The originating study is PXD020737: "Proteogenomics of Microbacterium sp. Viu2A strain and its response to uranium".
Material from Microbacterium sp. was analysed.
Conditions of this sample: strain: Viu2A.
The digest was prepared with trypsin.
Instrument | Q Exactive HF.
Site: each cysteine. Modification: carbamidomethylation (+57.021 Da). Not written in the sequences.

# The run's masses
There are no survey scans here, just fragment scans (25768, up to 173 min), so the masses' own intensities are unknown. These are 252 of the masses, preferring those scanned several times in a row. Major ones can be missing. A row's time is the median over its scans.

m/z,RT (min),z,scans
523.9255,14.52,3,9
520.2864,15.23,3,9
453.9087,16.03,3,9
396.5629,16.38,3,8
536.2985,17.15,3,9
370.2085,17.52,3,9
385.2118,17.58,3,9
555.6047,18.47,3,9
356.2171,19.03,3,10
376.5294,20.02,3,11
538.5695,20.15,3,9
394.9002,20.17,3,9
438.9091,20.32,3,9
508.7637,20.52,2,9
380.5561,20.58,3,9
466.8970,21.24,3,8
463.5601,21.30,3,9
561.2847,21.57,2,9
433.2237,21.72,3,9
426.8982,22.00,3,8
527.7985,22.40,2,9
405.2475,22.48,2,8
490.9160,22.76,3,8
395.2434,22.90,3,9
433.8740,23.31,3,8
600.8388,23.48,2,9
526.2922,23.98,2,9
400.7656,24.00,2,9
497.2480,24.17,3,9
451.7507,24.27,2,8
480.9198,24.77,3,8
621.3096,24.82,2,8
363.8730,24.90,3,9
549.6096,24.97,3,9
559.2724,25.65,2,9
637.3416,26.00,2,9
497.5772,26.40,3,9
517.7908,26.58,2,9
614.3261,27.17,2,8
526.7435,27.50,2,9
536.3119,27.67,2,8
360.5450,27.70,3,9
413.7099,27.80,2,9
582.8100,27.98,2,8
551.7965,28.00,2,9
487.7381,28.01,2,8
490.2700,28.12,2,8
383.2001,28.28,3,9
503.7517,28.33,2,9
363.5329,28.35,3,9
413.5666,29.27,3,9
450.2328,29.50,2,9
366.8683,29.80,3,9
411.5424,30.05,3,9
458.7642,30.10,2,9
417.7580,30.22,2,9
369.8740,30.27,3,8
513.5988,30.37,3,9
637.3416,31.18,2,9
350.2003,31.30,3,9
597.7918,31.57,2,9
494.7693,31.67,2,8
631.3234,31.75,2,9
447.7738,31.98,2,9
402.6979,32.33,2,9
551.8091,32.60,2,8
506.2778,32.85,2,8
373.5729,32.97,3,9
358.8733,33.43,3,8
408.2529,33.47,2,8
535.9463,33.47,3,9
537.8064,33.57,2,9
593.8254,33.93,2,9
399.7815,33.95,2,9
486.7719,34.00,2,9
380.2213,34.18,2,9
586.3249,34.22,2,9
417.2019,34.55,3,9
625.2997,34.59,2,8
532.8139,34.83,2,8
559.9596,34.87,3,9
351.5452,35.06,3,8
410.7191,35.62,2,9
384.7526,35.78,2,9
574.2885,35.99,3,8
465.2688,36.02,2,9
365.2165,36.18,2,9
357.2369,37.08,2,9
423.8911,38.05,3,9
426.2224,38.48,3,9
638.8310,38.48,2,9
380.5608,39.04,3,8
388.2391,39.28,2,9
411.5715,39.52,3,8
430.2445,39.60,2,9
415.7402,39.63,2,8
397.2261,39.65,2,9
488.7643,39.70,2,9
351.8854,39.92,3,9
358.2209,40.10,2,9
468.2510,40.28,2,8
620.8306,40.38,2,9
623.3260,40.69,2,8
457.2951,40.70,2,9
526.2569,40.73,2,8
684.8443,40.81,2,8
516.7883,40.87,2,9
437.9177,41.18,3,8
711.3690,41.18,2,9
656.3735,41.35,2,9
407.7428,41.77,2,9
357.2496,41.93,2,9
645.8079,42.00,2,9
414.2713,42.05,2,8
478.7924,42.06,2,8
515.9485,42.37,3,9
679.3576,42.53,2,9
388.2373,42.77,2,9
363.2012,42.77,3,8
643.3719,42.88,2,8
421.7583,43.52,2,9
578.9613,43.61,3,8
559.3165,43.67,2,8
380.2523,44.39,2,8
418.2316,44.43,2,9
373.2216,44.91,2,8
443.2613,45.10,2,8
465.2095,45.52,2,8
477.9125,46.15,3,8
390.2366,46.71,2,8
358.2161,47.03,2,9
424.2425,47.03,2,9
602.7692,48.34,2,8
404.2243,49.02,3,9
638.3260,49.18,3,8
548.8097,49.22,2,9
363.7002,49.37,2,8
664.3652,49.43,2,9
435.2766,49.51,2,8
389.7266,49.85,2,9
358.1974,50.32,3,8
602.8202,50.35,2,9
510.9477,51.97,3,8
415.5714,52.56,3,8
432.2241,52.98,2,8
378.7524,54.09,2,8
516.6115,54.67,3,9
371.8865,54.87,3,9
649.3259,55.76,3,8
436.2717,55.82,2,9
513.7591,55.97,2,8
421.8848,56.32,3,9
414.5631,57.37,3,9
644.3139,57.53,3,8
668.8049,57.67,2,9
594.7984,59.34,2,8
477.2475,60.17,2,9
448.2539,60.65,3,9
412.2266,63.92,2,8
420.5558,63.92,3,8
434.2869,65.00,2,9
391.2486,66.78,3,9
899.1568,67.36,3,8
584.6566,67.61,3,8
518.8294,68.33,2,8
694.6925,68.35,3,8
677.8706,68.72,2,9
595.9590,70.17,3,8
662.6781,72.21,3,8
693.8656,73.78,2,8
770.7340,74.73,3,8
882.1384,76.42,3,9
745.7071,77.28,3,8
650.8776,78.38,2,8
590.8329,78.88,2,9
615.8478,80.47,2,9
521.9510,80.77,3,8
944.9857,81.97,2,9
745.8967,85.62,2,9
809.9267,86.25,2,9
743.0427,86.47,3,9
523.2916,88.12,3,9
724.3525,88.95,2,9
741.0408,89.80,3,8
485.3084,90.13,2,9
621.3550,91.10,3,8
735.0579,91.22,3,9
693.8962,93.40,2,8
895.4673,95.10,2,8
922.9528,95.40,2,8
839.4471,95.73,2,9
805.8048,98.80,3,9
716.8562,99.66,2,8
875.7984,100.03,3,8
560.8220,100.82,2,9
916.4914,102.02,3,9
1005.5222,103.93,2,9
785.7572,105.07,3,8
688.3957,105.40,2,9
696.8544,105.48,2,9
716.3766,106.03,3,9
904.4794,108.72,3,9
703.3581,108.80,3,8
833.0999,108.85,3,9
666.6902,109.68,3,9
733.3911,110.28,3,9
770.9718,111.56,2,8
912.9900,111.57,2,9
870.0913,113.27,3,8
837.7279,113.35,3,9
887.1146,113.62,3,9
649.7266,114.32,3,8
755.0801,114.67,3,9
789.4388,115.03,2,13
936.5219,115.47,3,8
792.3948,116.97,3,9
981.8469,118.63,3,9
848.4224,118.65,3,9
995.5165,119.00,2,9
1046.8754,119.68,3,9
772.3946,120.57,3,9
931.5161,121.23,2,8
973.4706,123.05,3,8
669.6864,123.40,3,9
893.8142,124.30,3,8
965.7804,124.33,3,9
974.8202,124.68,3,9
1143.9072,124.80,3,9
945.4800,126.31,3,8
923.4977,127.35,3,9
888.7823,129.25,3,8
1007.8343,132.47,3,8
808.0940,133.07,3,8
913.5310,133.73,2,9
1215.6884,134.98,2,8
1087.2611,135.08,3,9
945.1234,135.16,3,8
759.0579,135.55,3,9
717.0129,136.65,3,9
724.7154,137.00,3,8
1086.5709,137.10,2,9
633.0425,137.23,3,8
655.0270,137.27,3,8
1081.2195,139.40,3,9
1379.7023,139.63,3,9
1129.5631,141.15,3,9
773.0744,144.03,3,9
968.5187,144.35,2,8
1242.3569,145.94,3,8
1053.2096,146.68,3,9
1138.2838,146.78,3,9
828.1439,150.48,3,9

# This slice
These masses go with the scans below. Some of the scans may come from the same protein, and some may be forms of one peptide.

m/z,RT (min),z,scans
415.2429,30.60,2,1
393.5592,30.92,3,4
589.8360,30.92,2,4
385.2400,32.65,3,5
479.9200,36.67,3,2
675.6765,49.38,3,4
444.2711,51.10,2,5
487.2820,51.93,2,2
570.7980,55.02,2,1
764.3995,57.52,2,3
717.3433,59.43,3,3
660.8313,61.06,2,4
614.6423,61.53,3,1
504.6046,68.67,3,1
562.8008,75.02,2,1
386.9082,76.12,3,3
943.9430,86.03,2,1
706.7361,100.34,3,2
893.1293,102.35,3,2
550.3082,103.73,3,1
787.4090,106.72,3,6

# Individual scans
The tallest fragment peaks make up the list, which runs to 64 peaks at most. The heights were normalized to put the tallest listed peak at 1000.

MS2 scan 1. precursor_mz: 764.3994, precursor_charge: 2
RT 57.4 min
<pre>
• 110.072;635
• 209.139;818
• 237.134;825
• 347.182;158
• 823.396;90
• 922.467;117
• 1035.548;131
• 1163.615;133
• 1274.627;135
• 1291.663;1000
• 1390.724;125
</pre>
Annotated peaks: 110.072 imm H; 209.139 a2; 237.134 b2; 347.182 b3-H2O; 823.396 y6; 922.467 y7; 1035.548 y8; 1163.615 y9; 1274.627 y10-NH3; 1291.663 y10; 1390.724 y11
Matches:
1. HVQQLVEENYLR (prob. 80%)
2. HVQQLVQEDYLR (prob. 10%)
Source protein: Isocitrate dehydrogenase [NADP] (MLI01_13220, A0A4Y4B897, Microbacterium maritypicum), if the peptide is right

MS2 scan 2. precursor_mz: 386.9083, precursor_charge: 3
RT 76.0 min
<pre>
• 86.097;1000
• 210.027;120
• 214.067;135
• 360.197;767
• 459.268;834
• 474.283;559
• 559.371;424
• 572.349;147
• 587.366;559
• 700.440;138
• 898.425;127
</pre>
Annotated peaks: 86.097 imm L/I; 360.197 y3; 459.268 y4; 474.283 b4; 559.371 a5; 572.349 y5; 587.366 b5; 700.440 b6
Matches:
1. RGLFLLVGQR (prob. 90%)
Source protein: 30S ribosomal protein S15 (rpsO, A0ACD4B244, Microbacterium maritypicum)

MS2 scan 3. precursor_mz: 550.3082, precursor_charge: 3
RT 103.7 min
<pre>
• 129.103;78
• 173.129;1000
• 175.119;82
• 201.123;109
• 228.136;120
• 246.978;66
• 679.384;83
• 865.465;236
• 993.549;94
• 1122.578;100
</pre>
Annotated peaks: 173.129 a2; 175.119 y1; 201.123 b2; 228.136 AGV internal; 679.384 y5; 865.465 y6; 993.549 y7; 1122.578 y8
Matches:
1. SIAGVVEKWDLYIR (prob. 90%)
Source protein: Lysine--tRNA ligase (lysS, A0ACD4B866, Microbacterium maritypicum)

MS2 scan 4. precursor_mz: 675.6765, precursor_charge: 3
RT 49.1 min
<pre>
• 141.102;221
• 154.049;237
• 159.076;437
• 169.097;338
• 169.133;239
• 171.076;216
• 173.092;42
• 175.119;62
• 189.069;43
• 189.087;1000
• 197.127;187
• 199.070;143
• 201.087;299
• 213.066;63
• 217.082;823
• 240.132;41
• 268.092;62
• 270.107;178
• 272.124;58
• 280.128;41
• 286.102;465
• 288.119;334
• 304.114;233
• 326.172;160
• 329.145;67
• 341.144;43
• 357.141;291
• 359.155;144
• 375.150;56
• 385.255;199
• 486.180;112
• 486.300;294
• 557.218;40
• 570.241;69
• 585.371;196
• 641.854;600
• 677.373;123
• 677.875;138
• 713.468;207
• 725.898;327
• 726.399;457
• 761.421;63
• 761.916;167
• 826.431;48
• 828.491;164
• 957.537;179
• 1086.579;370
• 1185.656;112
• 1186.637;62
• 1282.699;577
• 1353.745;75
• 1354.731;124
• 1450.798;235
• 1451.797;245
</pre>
Annotated peaks: 141.102 AP-CO internal; 159.076 SA internal; 169.097 AP internal; 169.133 PV-CO internal; 173.092 AE-CO internal; 175.119 y1; 189.087 a2; 197.127 PV internal; 199.070 b2-H2O; 201.087 AE internal; 217.082 b2; 240.132 APA internal; 270.107 ESA-H2O internal; 272.124 AEA internal; 286.102 b3-H2O; 288.119 ESA internal; 304.114 b3; 326.172 PVE internal; 357.141 b4-H2O; 359.155 SAEA internal; 375.150 b4; 385.255 y3; 486.180 b5-H2O; 486.300 y4; 557.218 b6-H2O; 570.241 PVEED internal; 585.371 y5; 641.854 y11++; 677.373 y12++; 677.875 y12++ isotope; 713.468 y6; 725.898 y13++; 726.399 y13++ isotope; 761.421 y14++; 828.491 y7; 957.537 y8; 1086.579 y9; 1185.656 y10; 1282.699 y11; 1353.745 y12; 1450.798 y13; 1451.797 y13 isotope
Matches:
1. SESAEAPAPVEEDKVTPLR (prob. 99%)
Source protein: Multifunctional oxoglutarate decarboxylase/oxoglutarate dehydrogenase thiamine pyrophosphate-binding subunit/dihydrolipoyllysine-residue succinyltransferase subunit (F6W70_06085, A0AAD3ZZE2, Microbacterium maritypicum)

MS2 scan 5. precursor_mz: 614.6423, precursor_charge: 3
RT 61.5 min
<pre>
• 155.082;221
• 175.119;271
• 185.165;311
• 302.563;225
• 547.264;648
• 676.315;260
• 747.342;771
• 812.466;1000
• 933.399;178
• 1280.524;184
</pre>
Annotated peaks: 155.082 GP internal; 175.119 y1; 185.165 a2; 547.264 y4; 676.315 y5; 747.342 y6; 812.466 b8; 933.399 y8
Matches:
1. LVDRTGLGPGEAEAWDR (prob. 90%)
Source protein: Kojibiose phosphorylase (MLI01_04840, A0A4Y4B456, Microbacterium maritypicum)

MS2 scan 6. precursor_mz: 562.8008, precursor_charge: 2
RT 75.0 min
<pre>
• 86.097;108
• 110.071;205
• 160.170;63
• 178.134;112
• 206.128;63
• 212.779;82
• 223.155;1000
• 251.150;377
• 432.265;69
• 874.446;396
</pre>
Annotated peaks: 86.097 imm L/I; 110.071 imm H; 223.155 a2; 251.150 b2; 432.265 y3; 874.446 y7
Matches:
1. HIPVMDWVK (prob. 90%)
Source protein: Isocitrate dehydrogenase [NADP] (MLI01_13220, A0A4Y4B897, Microbacterium maritypicum)

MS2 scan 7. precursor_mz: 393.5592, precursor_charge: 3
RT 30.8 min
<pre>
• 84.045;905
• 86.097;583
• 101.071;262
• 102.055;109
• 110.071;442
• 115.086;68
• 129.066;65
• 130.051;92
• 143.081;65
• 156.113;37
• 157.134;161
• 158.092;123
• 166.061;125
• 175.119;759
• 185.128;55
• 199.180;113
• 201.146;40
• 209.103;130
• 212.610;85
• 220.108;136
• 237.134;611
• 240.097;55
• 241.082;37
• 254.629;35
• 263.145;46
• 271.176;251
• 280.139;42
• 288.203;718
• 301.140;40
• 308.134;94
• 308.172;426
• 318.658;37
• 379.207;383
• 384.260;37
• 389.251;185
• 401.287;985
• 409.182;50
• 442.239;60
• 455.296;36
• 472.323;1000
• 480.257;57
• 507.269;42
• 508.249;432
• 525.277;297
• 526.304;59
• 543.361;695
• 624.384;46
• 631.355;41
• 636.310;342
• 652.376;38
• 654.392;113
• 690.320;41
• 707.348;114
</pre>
Annotated peaks: 84.045 imm E-H2O; 86.097 imm L/I; 101.071 imm Q; 102.055 imm E; 110.071 imm H; 115.086 AA-CO internal; 143.081 AA internal; 157.134 AL-CO internal; 158.092 y1-NH3; 175.119 y1; 185.128 AL internal; 201.146 y3++; 209.103 HA internal; 237.134 b2; 254.629 b5++; 271.176 y2-NH3; 280.139 HAA internal; 288.203 y2; 308.172 b3; 318.658 b6++; 379.207 b4; 384.260 y3-NH3; 401.287 y3; 409.182 HAAE internal; 455.296 y4-NH3; 472.323 y4; 480.257 a5; 508.249 b5; 543.361 y5; 636.310 b6; 654.392 y6-NH3; 690.320 b7-NH3; 707.348 b7
Matches:
1. VHAAEQAALIR (prob. 99%)
Source protein: Multifunctional oxoglutarate decarboxylase/oxoglutarate dehydrogenase thiamine pyrophosphate-binding subunit/dihydrolipoyllysine-residue succinyltransferase subunit (F6W70_06085, A0AAD3ZZE2, Microbacterium maritypicum)

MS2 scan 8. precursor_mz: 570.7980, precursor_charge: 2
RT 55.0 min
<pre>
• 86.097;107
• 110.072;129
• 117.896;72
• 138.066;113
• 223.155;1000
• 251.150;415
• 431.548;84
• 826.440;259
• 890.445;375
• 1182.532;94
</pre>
Annotated peaks: 86.097 imm L/I; 110.072 imm H; 223.155 a2; 251.150 b2; 826.440 y7-CH4SO; 890.445 y7
Matches:
1. HIPVM[+15.9949]DWVK (prob. 60%)
Source protein: Isocitrate dehydrogenase [NADP] (MLI01_13220, A0A4Y4B897, Microbacterium maritypicum), if the peptide is right

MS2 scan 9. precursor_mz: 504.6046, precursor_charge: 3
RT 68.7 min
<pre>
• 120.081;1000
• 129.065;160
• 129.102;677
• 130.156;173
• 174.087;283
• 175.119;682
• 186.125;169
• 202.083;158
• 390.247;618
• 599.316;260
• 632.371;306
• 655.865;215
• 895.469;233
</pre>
Annotated peaks: 120.081 imm F; 174.087 a2; 175.119 y1; 202.083 b2; 390.247 y3; 599.316 y9++; 632.371 y5; 655.865 y10++
Matches:
1. NSLDRFFEISKR (prob. 90%)
Source protein: NCS2 family permease (NMQ05_05490, A0ACD4B9J7, Microbacterium maritypicum)

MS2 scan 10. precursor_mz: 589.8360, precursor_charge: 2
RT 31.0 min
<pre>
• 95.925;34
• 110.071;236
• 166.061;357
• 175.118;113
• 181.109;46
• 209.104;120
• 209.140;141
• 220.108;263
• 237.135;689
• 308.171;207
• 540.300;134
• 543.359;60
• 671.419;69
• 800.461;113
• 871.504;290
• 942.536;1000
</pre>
Same neutral mass as scan 7, in a different charge state and at about the same time. The peaks in common include scan 7's b2, b3, y1 and y5.
Annotated peaks: 110.071 imm H; 175.118 y1; 181.109 HA-CO internal; 209.104 HA internal; 209.140 a2; 237.135 b2; 308.171 b3; 540.300 y10++; 543.359 y5; 671.419 y6; 800.461 y7; 871.504 y8; 942.536 y9
Matches:
1. VHAAEQAALIR (prob. 99%)
Source protein: Multifunctional oxoglutarate decarboxylase/oxoglutarate dehydrogenase thiamine pyrophosphate-binding subunit/dihydrolipoyllysine-residue succinyltransferase subunit (F6W70_06085, A0AAD3ZZE2, Microbacterium maritypicum)

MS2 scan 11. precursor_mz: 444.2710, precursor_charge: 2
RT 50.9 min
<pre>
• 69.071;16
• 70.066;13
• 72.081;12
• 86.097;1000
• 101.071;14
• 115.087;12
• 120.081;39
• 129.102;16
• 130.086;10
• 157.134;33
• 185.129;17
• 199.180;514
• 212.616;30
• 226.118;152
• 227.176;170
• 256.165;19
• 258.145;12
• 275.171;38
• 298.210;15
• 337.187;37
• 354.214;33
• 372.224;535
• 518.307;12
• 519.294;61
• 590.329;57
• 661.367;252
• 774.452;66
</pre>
Annotated peaks: 70.066 imm P; 86.097 imm L/I; 101.071 imm Q; 120.081 imm F; 129.102 y1-H2O; 130.086 y1-NH3; 157.134 LA-CO internal; 185.129 LA internal; 199.180 a2; 226.118 PQ internal; 227.176 b2; 256.165 LAA internal; 258.145 y2-NH3; 275.171 y2; 298.210 b3; 354.214 y3-H2O; 372.224 y3; 519.294 y4; 590.329 y5; 661.367 y6; 774.452 y7
Matches:
1. ILAAFPQK (prob. 99%)
Source protein: Isocitrate dehydrogenase [NADP] (MLI01_13220, A0A4Y4B897, Microbacterium maritypicum)

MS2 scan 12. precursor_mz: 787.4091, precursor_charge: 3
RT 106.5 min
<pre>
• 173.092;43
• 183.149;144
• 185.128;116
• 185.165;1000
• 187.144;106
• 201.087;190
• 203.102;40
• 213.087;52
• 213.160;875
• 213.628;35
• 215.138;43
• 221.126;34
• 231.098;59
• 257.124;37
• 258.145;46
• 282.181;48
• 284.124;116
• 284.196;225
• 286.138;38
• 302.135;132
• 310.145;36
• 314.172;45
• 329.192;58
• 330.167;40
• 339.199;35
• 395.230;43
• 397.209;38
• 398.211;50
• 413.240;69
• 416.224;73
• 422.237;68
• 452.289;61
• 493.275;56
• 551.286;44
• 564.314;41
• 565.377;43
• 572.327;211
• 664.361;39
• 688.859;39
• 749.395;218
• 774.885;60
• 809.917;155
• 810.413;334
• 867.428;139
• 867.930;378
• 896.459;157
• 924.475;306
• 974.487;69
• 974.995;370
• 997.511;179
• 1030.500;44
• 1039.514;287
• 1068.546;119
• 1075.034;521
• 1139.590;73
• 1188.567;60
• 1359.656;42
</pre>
Annotated peaks: 185.165 a2; 213.160 b2; 284.124 AET-H2O internal; 284.196 b3; 302.135 AET internal; 314.172 LAE internal; 329.192 y3; 330.167 TLD internal; 395.230 b4-H2O; 398.211 y4-H2O; 413.240 b4; 416.224 y4; 572.327 y5; 809.917 y15++; 867.428 y16++; 974.487 y18++; 1030.500 y19-NH3++; 1188.567 y10-NH3
Matches:
1. VLAETLDAATGIFLEEDRSPGR (prob. 90%)
Source protein: Isocitrate dehydrogenase [NADP] (MLI01_13220, A0A4Y4B897, Microbacterium maritypicum)

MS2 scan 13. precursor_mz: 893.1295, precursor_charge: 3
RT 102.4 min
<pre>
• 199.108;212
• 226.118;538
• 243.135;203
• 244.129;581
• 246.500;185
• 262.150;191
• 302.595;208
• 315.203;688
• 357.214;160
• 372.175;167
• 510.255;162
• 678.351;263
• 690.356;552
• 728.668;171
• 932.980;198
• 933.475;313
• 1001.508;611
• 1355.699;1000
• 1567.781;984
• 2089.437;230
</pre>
Annotated peaks: 199.108 PT internal; 226.118 b3-H2O; 243.135 LE internal; 244.129 b3; 262.150 y2; 357.214 SGVL internal; 372.175 LEE internal; 510.255 PTVPD internal; 678.351 y11++; 690.356 y5; 932.980 y16++; 933.475 y16++ isotope; 1001.508 y8; 1355.699 y11; 1567.781 y13
Matches:
1. VSGVLEEVPTVPDPEKPVDLWESR (prob. 90%)
Source protein: ABC transporter ATP-binding protein (PWF71_04830, A0AAJ5VCY7, Microbacterium maritypicum)

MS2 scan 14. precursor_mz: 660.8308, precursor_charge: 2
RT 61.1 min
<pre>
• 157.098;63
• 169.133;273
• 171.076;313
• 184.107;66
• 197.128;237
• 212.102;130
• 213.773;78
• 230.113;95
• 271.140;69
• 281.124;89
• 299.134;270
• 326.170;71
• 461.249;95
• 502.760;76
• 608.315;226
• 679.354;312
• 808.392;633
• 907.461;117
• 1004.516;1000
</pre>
Annotated peaks: 169.133 PV-CO internal; 197.128 PV internal; 212.102 b3-H2O; 230.113 b3; 299.134 b4-H2O; 326.170 PVE internal; 461.249 y4; 502.760 y9++; 608.315 y5; 679.354 y6; 808.392 y7; 907.461 y8; 1004.516 y9
Matches:
1. GATSPVEAFTQGR (prob. 99%)
Source protein: Multifunctional oxoglutarate decarboxylase/oxoglutarate dehydrogenase thiamine pyrophosphate-binding subunit/dihydrolipoyllysine-residue succinyltransferase subunit (F6W70_06085, A0AAD3ZZE2, Microbacterium maritypicum)

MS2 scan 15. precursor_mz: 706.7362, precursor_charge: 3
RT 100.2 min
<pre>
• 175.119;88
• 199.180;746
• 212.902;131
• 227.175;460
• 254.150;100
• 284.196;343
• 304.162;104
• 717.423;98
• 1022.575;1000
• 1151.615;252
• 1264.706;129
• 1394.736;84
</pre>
Annotated peaks: 175.119 y1; 199.180 a2; 227.175 b2; 284.196 b3; 717.423 y6; 1022.575 y9; 1151.615 y10; 1264.706 b13
Matches:
1. LLGVASLAELEPAHVTQLTR (prob. 90%)
Source protein: Alpha-hydroxy-acid oxidizing protein (NMQ05_13940, A0ACD4B3F7, Microbacterium maritypicum)

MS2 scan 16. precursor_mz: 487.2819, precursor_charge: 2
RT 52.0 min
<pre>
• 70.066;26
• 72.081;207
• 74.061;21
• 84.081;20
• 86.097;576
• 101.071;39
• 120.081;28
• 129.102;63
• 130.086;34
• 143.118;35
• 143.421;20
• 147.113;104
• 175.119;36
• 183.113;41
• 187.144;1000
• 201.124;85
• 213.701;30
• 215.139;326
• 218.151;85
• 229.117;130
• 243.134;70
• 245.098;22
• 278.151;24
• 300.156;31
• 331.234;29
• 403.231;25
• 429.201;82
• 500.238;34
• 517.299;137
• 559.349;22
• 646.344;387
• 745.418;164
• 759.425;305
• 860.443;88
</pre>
Annotated peaks: 74.061 a1; 84.081 imm K-NH3; 86.097 imm L/I; 129.102 y1-H2O; 130.086 y1-NH3; 147.113 y1; 187.144 a2; 201.124 y2-NH3; 215.139 b2; 218.151 y2; 229.117 DI internal; 243.134 IE internal; 300.156 ADI internal; 331.234 y3; 429.201 IEAD internal; 517.299 y5; 646.344 y6; 759.425 y7
Matches:
1. TLIEADIAK (prob. 99%)
Source protein: Kojibiose phosphorylase (MLI01_04840, A0A4Y4B456, Microbacterium maritypicum)

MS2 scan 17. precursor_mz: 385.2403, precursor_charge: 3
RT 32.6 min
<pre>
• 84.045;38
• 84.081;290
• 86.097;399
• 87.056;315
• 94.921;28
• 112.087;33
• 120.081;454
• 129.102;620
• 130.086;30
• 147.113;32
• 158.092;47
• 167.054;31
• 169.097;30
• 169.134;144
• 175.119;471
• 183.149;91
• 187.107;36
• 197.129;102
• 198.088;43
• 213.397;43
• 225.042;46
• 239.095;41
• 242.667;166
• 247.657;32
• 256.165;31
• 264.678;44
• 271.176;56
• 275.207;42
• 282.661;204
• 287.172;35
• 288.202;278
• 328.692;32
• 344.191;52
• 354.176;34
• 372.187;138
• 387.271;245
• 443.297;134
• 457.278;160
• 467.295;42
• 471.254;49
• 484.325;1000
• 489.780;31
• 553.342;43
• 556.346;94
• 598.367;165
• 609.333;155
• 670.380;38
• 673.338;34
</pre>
Annotated peaks: 84.081 imm K-NH3; 86.097 imm L/I; 87.056 imm N; 112.087 imm R-NH3; 158.092 y1-NH3; 169.134 PV-CO internal; 175.119 y1; 197.129 PV internal; 242.667 y4++; 271.176 y2-NH3; 288.202 y2; 344.191 KGSA internal; 372.187 SAVN internal; 387.271 y3; 457.278 b5; 467.295 y4-NH3; 484.325 y4; 556.346 b6; 598.367 y5
Matches:
1. IKGSAVNPVLR (prob. 95%)
Source protein: Isocitrate dehydrogenase [NADP] (MLI01_13220, A0A4Y4B897, Microbacterium maritypicum)

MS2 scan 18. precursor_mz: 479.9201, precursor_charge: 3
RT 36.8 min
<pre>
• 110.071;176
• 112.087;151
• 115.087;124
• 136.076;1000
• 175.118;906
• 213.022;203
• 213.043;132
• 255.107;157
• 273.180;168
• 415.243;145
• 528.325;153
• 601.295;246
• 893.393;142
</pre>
Annotated peaks: 112.087 imm R-NH3; 136.076 imm Y; 175.118 y1; 255.107 b2-NH3; 273.180 y4++; 415.243 y3-NH3; 528.325 y4-NH3; 601.295 b5; 893.393 b7
Matches:
1. DREISYELTRR (prob. 90%)
Source protein: Alpha-hydroxy-acid oxidizing protein (NMQ05_13940, A0ACD4B3F7, Microbacterium maritypicum)

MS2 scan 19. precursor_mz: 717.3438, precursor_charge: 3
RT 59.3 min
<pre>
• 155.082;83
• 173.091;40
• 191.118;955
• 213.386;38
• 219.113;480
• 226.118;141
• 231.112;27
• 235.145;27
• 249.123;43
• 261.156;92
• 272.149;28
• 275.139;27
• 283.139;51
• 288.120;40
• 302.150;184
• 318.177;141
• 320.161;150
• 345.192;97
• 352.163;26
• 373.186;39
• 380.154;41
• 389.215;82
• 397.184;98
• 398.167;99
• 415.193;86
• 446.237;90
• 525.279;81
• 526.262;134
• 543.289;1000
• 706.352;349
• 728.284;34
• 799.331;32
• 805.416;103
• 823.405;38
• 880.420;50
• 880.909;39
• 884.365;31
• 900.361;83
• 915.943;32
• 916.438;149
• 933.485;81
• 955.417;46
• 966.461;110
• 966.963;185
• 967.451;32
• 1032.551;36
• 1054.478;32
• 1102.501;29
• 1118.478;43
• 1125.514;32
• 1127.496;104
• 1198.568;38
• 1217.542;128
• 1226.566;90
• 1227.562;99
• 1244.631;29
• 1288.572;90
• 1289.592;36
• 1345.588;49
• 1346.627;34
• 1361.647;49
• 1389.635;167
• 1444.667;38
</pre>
Annotated peaks: no ion series assigned
Matches: not identified

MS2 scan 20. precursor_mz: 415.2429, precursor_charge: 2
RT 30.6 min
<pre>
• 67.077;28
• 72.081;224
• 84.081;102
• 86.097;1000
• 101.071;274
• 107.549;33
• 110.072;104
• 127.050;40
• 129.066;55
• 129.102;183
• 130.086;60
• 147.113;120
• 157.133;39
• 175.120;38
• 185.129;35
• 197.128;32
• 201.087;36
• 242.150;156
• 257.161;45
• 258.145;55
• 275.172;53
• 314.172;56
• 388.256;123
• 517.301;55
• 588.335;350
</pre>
Annotated peaks: 84.081 imm K-NH3; 86.097 imm L/I; 101.071 a2; 129.066 b2; 129.102 y1-H2O; 130.086 y1-NH3; 147.113 y1; 157.133 AI-CO internal; 185.129 AI internal; 201.087 AE internal; 242.150 b3; 257.161 y2-H2O; 258.145 y2-NH3; 275.172 y2; 314.172 IAE internal; 388.256 y3; 517.301 y4; 588.335 y5
Matches:
1. GAIAELQK (prob. 99%)
Source protein: Isocitrate dehydrogenase [NADP] (MLI01_13220, A0A4Y4B897, Microbacterium maritypicum)

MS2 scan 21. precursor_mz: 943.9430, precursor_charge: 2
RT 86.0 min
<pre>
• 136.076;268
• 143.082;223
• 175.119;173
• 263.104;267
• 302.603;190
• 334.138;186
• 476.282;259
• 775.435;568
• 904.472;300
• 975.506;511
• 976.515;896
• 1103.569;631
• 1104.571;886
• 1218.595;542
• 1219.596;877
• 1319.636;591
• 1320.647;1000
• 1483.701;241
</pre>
Annotated peaks: 136.076 imm Y; 143.082 b2; 175.119 y1; 263.104 FD internal; 334.138 AFD internal; 476.282 y4; 775.435 y7; 904.472 y8; 975.506 y9; 1103.569 y11; 1218.595 y12; 1319.636 y13
Matches:
1. AAFDYTDGAAEGELSLTR (prob. 99%)
Source protein: Alpha-hydroxy-acid oxidizing protein (NMQ05_13940, A0ACD4B3F7, Microbacterium maritypicum)

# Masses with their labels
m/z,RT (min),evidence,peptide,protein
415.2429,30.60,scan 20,GAIAELQK,Isocitrate dehydrogenase [NADP] (A0A4Y4B897)
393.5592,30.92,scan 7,VHAAEQAALIR,Multifunctional oxoglutarate decarboxylase/oxoglutarate dehydrogenase thiamine pyrophosphate-binding subunit/dihydrolipoyllysine-residue succinyltransferase subunit (A0AAD3ZZE2)
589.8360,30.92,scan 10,VHAAEQAALIR,Multifunctional oxoglutarate decarboxylase/oxoglutarate dehydrogenase thiamine pyrophosphate-binding subunit/dihydrolipoyllysine-residue succinyltransferase subunit (A0AAD3ZZE2)
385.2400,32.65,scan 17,IKGSAVNPVLR,Isocitrate dehydrogenase [NADP] (A0A4Y4B897)
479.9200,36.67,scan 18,DREISYELTRR,Alpha-hydroxy-acid oxidizing protein (A0ACD4B3F7)
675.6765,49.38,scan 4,SESAEAPAPVEEDKVTPLR,Multifunctional oxoglutarate decarboxylase/oxoglutarate dehydrogenase thiamine pyrophosphate-binding subunit/dihydrolipoyllysine-residue succinyltransferase subunit (A0AAD3ZZE2)
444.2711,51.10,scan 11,ILAAFPQK,Isocitrate dehydrogenase [NADP] (A0A4Y4B897)
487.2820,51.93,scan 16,TLIEADIAK,Kojibiose phosphorylase (A0A4Y4B456)
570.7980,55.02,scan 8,HIPVM[+15.9949]DWVK (uncertain),"Isocitrate dehydrogenase [NADP] (A0A4Y4B897), if the peptide is right"
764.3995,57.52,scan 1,HVQQLVEENYLR (uncertain),"Isocitrate dehydrogenase [NADP] (A0A4Y4B897), if the peptide is right"
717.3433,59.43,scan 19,unassigned,-
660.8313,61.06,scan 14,GATSPVEAFTQGR,Multifunctional oxoglutarate decarboxylase/oxoglutarate dehydrogenase thiamine pyrophosphate-binding subunit/dihydrolipoyllysine-residue succinyltransferase subunit (A0AAD3ZZE2)
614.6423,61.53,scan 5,LVDRTGLGPGEAEAWDR,Kojibiose phosphorylase (A0A4Y4B456)
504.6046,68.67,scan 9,NSLDRFFEISKR,NCS2 family permease (A0ACD4B9J7)
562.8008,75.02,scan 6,HIPVMDWVK,Isocitrate dehydrogenase [NADP] (A0A4Y4B897)
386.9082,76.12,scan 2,RGLFLLVGQR,rpsO
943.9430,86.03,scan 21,AAFDYTDGAAEGELSLTR,Alpha-hydroxy-acid oxidizing protein (A0ACD4B3F7)
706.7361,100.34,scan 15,LLGVASLAELEPAHVTQLTR,Alpha-hydroxy-acid oxidizing protein (A0ACD4B3F7)
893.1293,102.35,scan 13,VSGVLEEVPTVPDPEKPVDLWESR,ABC transporter ATP-binding protein (A0AAJ5VCY7)
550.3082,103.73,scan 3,SIAGVVEKWDLYIR,lysS
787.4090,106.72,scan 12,VLAETLDAATGIFLEEDRSPGR,Isocitrate dehydrogenase [NADP] (A0A4Y4B897)

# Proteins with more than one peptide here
- Scans 4, 7, 10 and 14: 3 peptides of Multifunctional oxoglutarate decarboxylase/oxoglutarate dehydrogenase thiamine pyrophosphate-binding subunit/dihydrolipoyllysine-residue succinyltransferase subunit (F6W70_06085, A0AAD3ZZE2, Microbacterium maritypicum). These scans cover residues 105-123, 1083-1095 and 1212-1222 of its 1228 residues.
- Scans 5 and 16: 2 peptides of Kojibiose phosphorylase (MLI01_04840, A0A4Y4B456, Microbacterium maritypicum). These scans cover residues 248-256 and 549-565 of its 834 residues.
- Scans 6, 11, 12, 17 and 20: 5 peptides of Isocitrate dehydrogenase [NADP] (MLI01_13220, A0A4Y4B897, Microbacterium maritypicum). These scans cover residues 48-55, 95-102, 129-139, 461-469 and 626-647 of its 739 residues. Scans 1 and 8 may belong here too.
- Scans 15, 18 and 21: 3 peptides of Alpha-hydroxy-acid oxidizing protein (NMQ05_13940, A0ACD4B3F7, Microbacterium maritypicum). These scans cover residues 50-67, 164-174 and 386-405 of its 419 residues.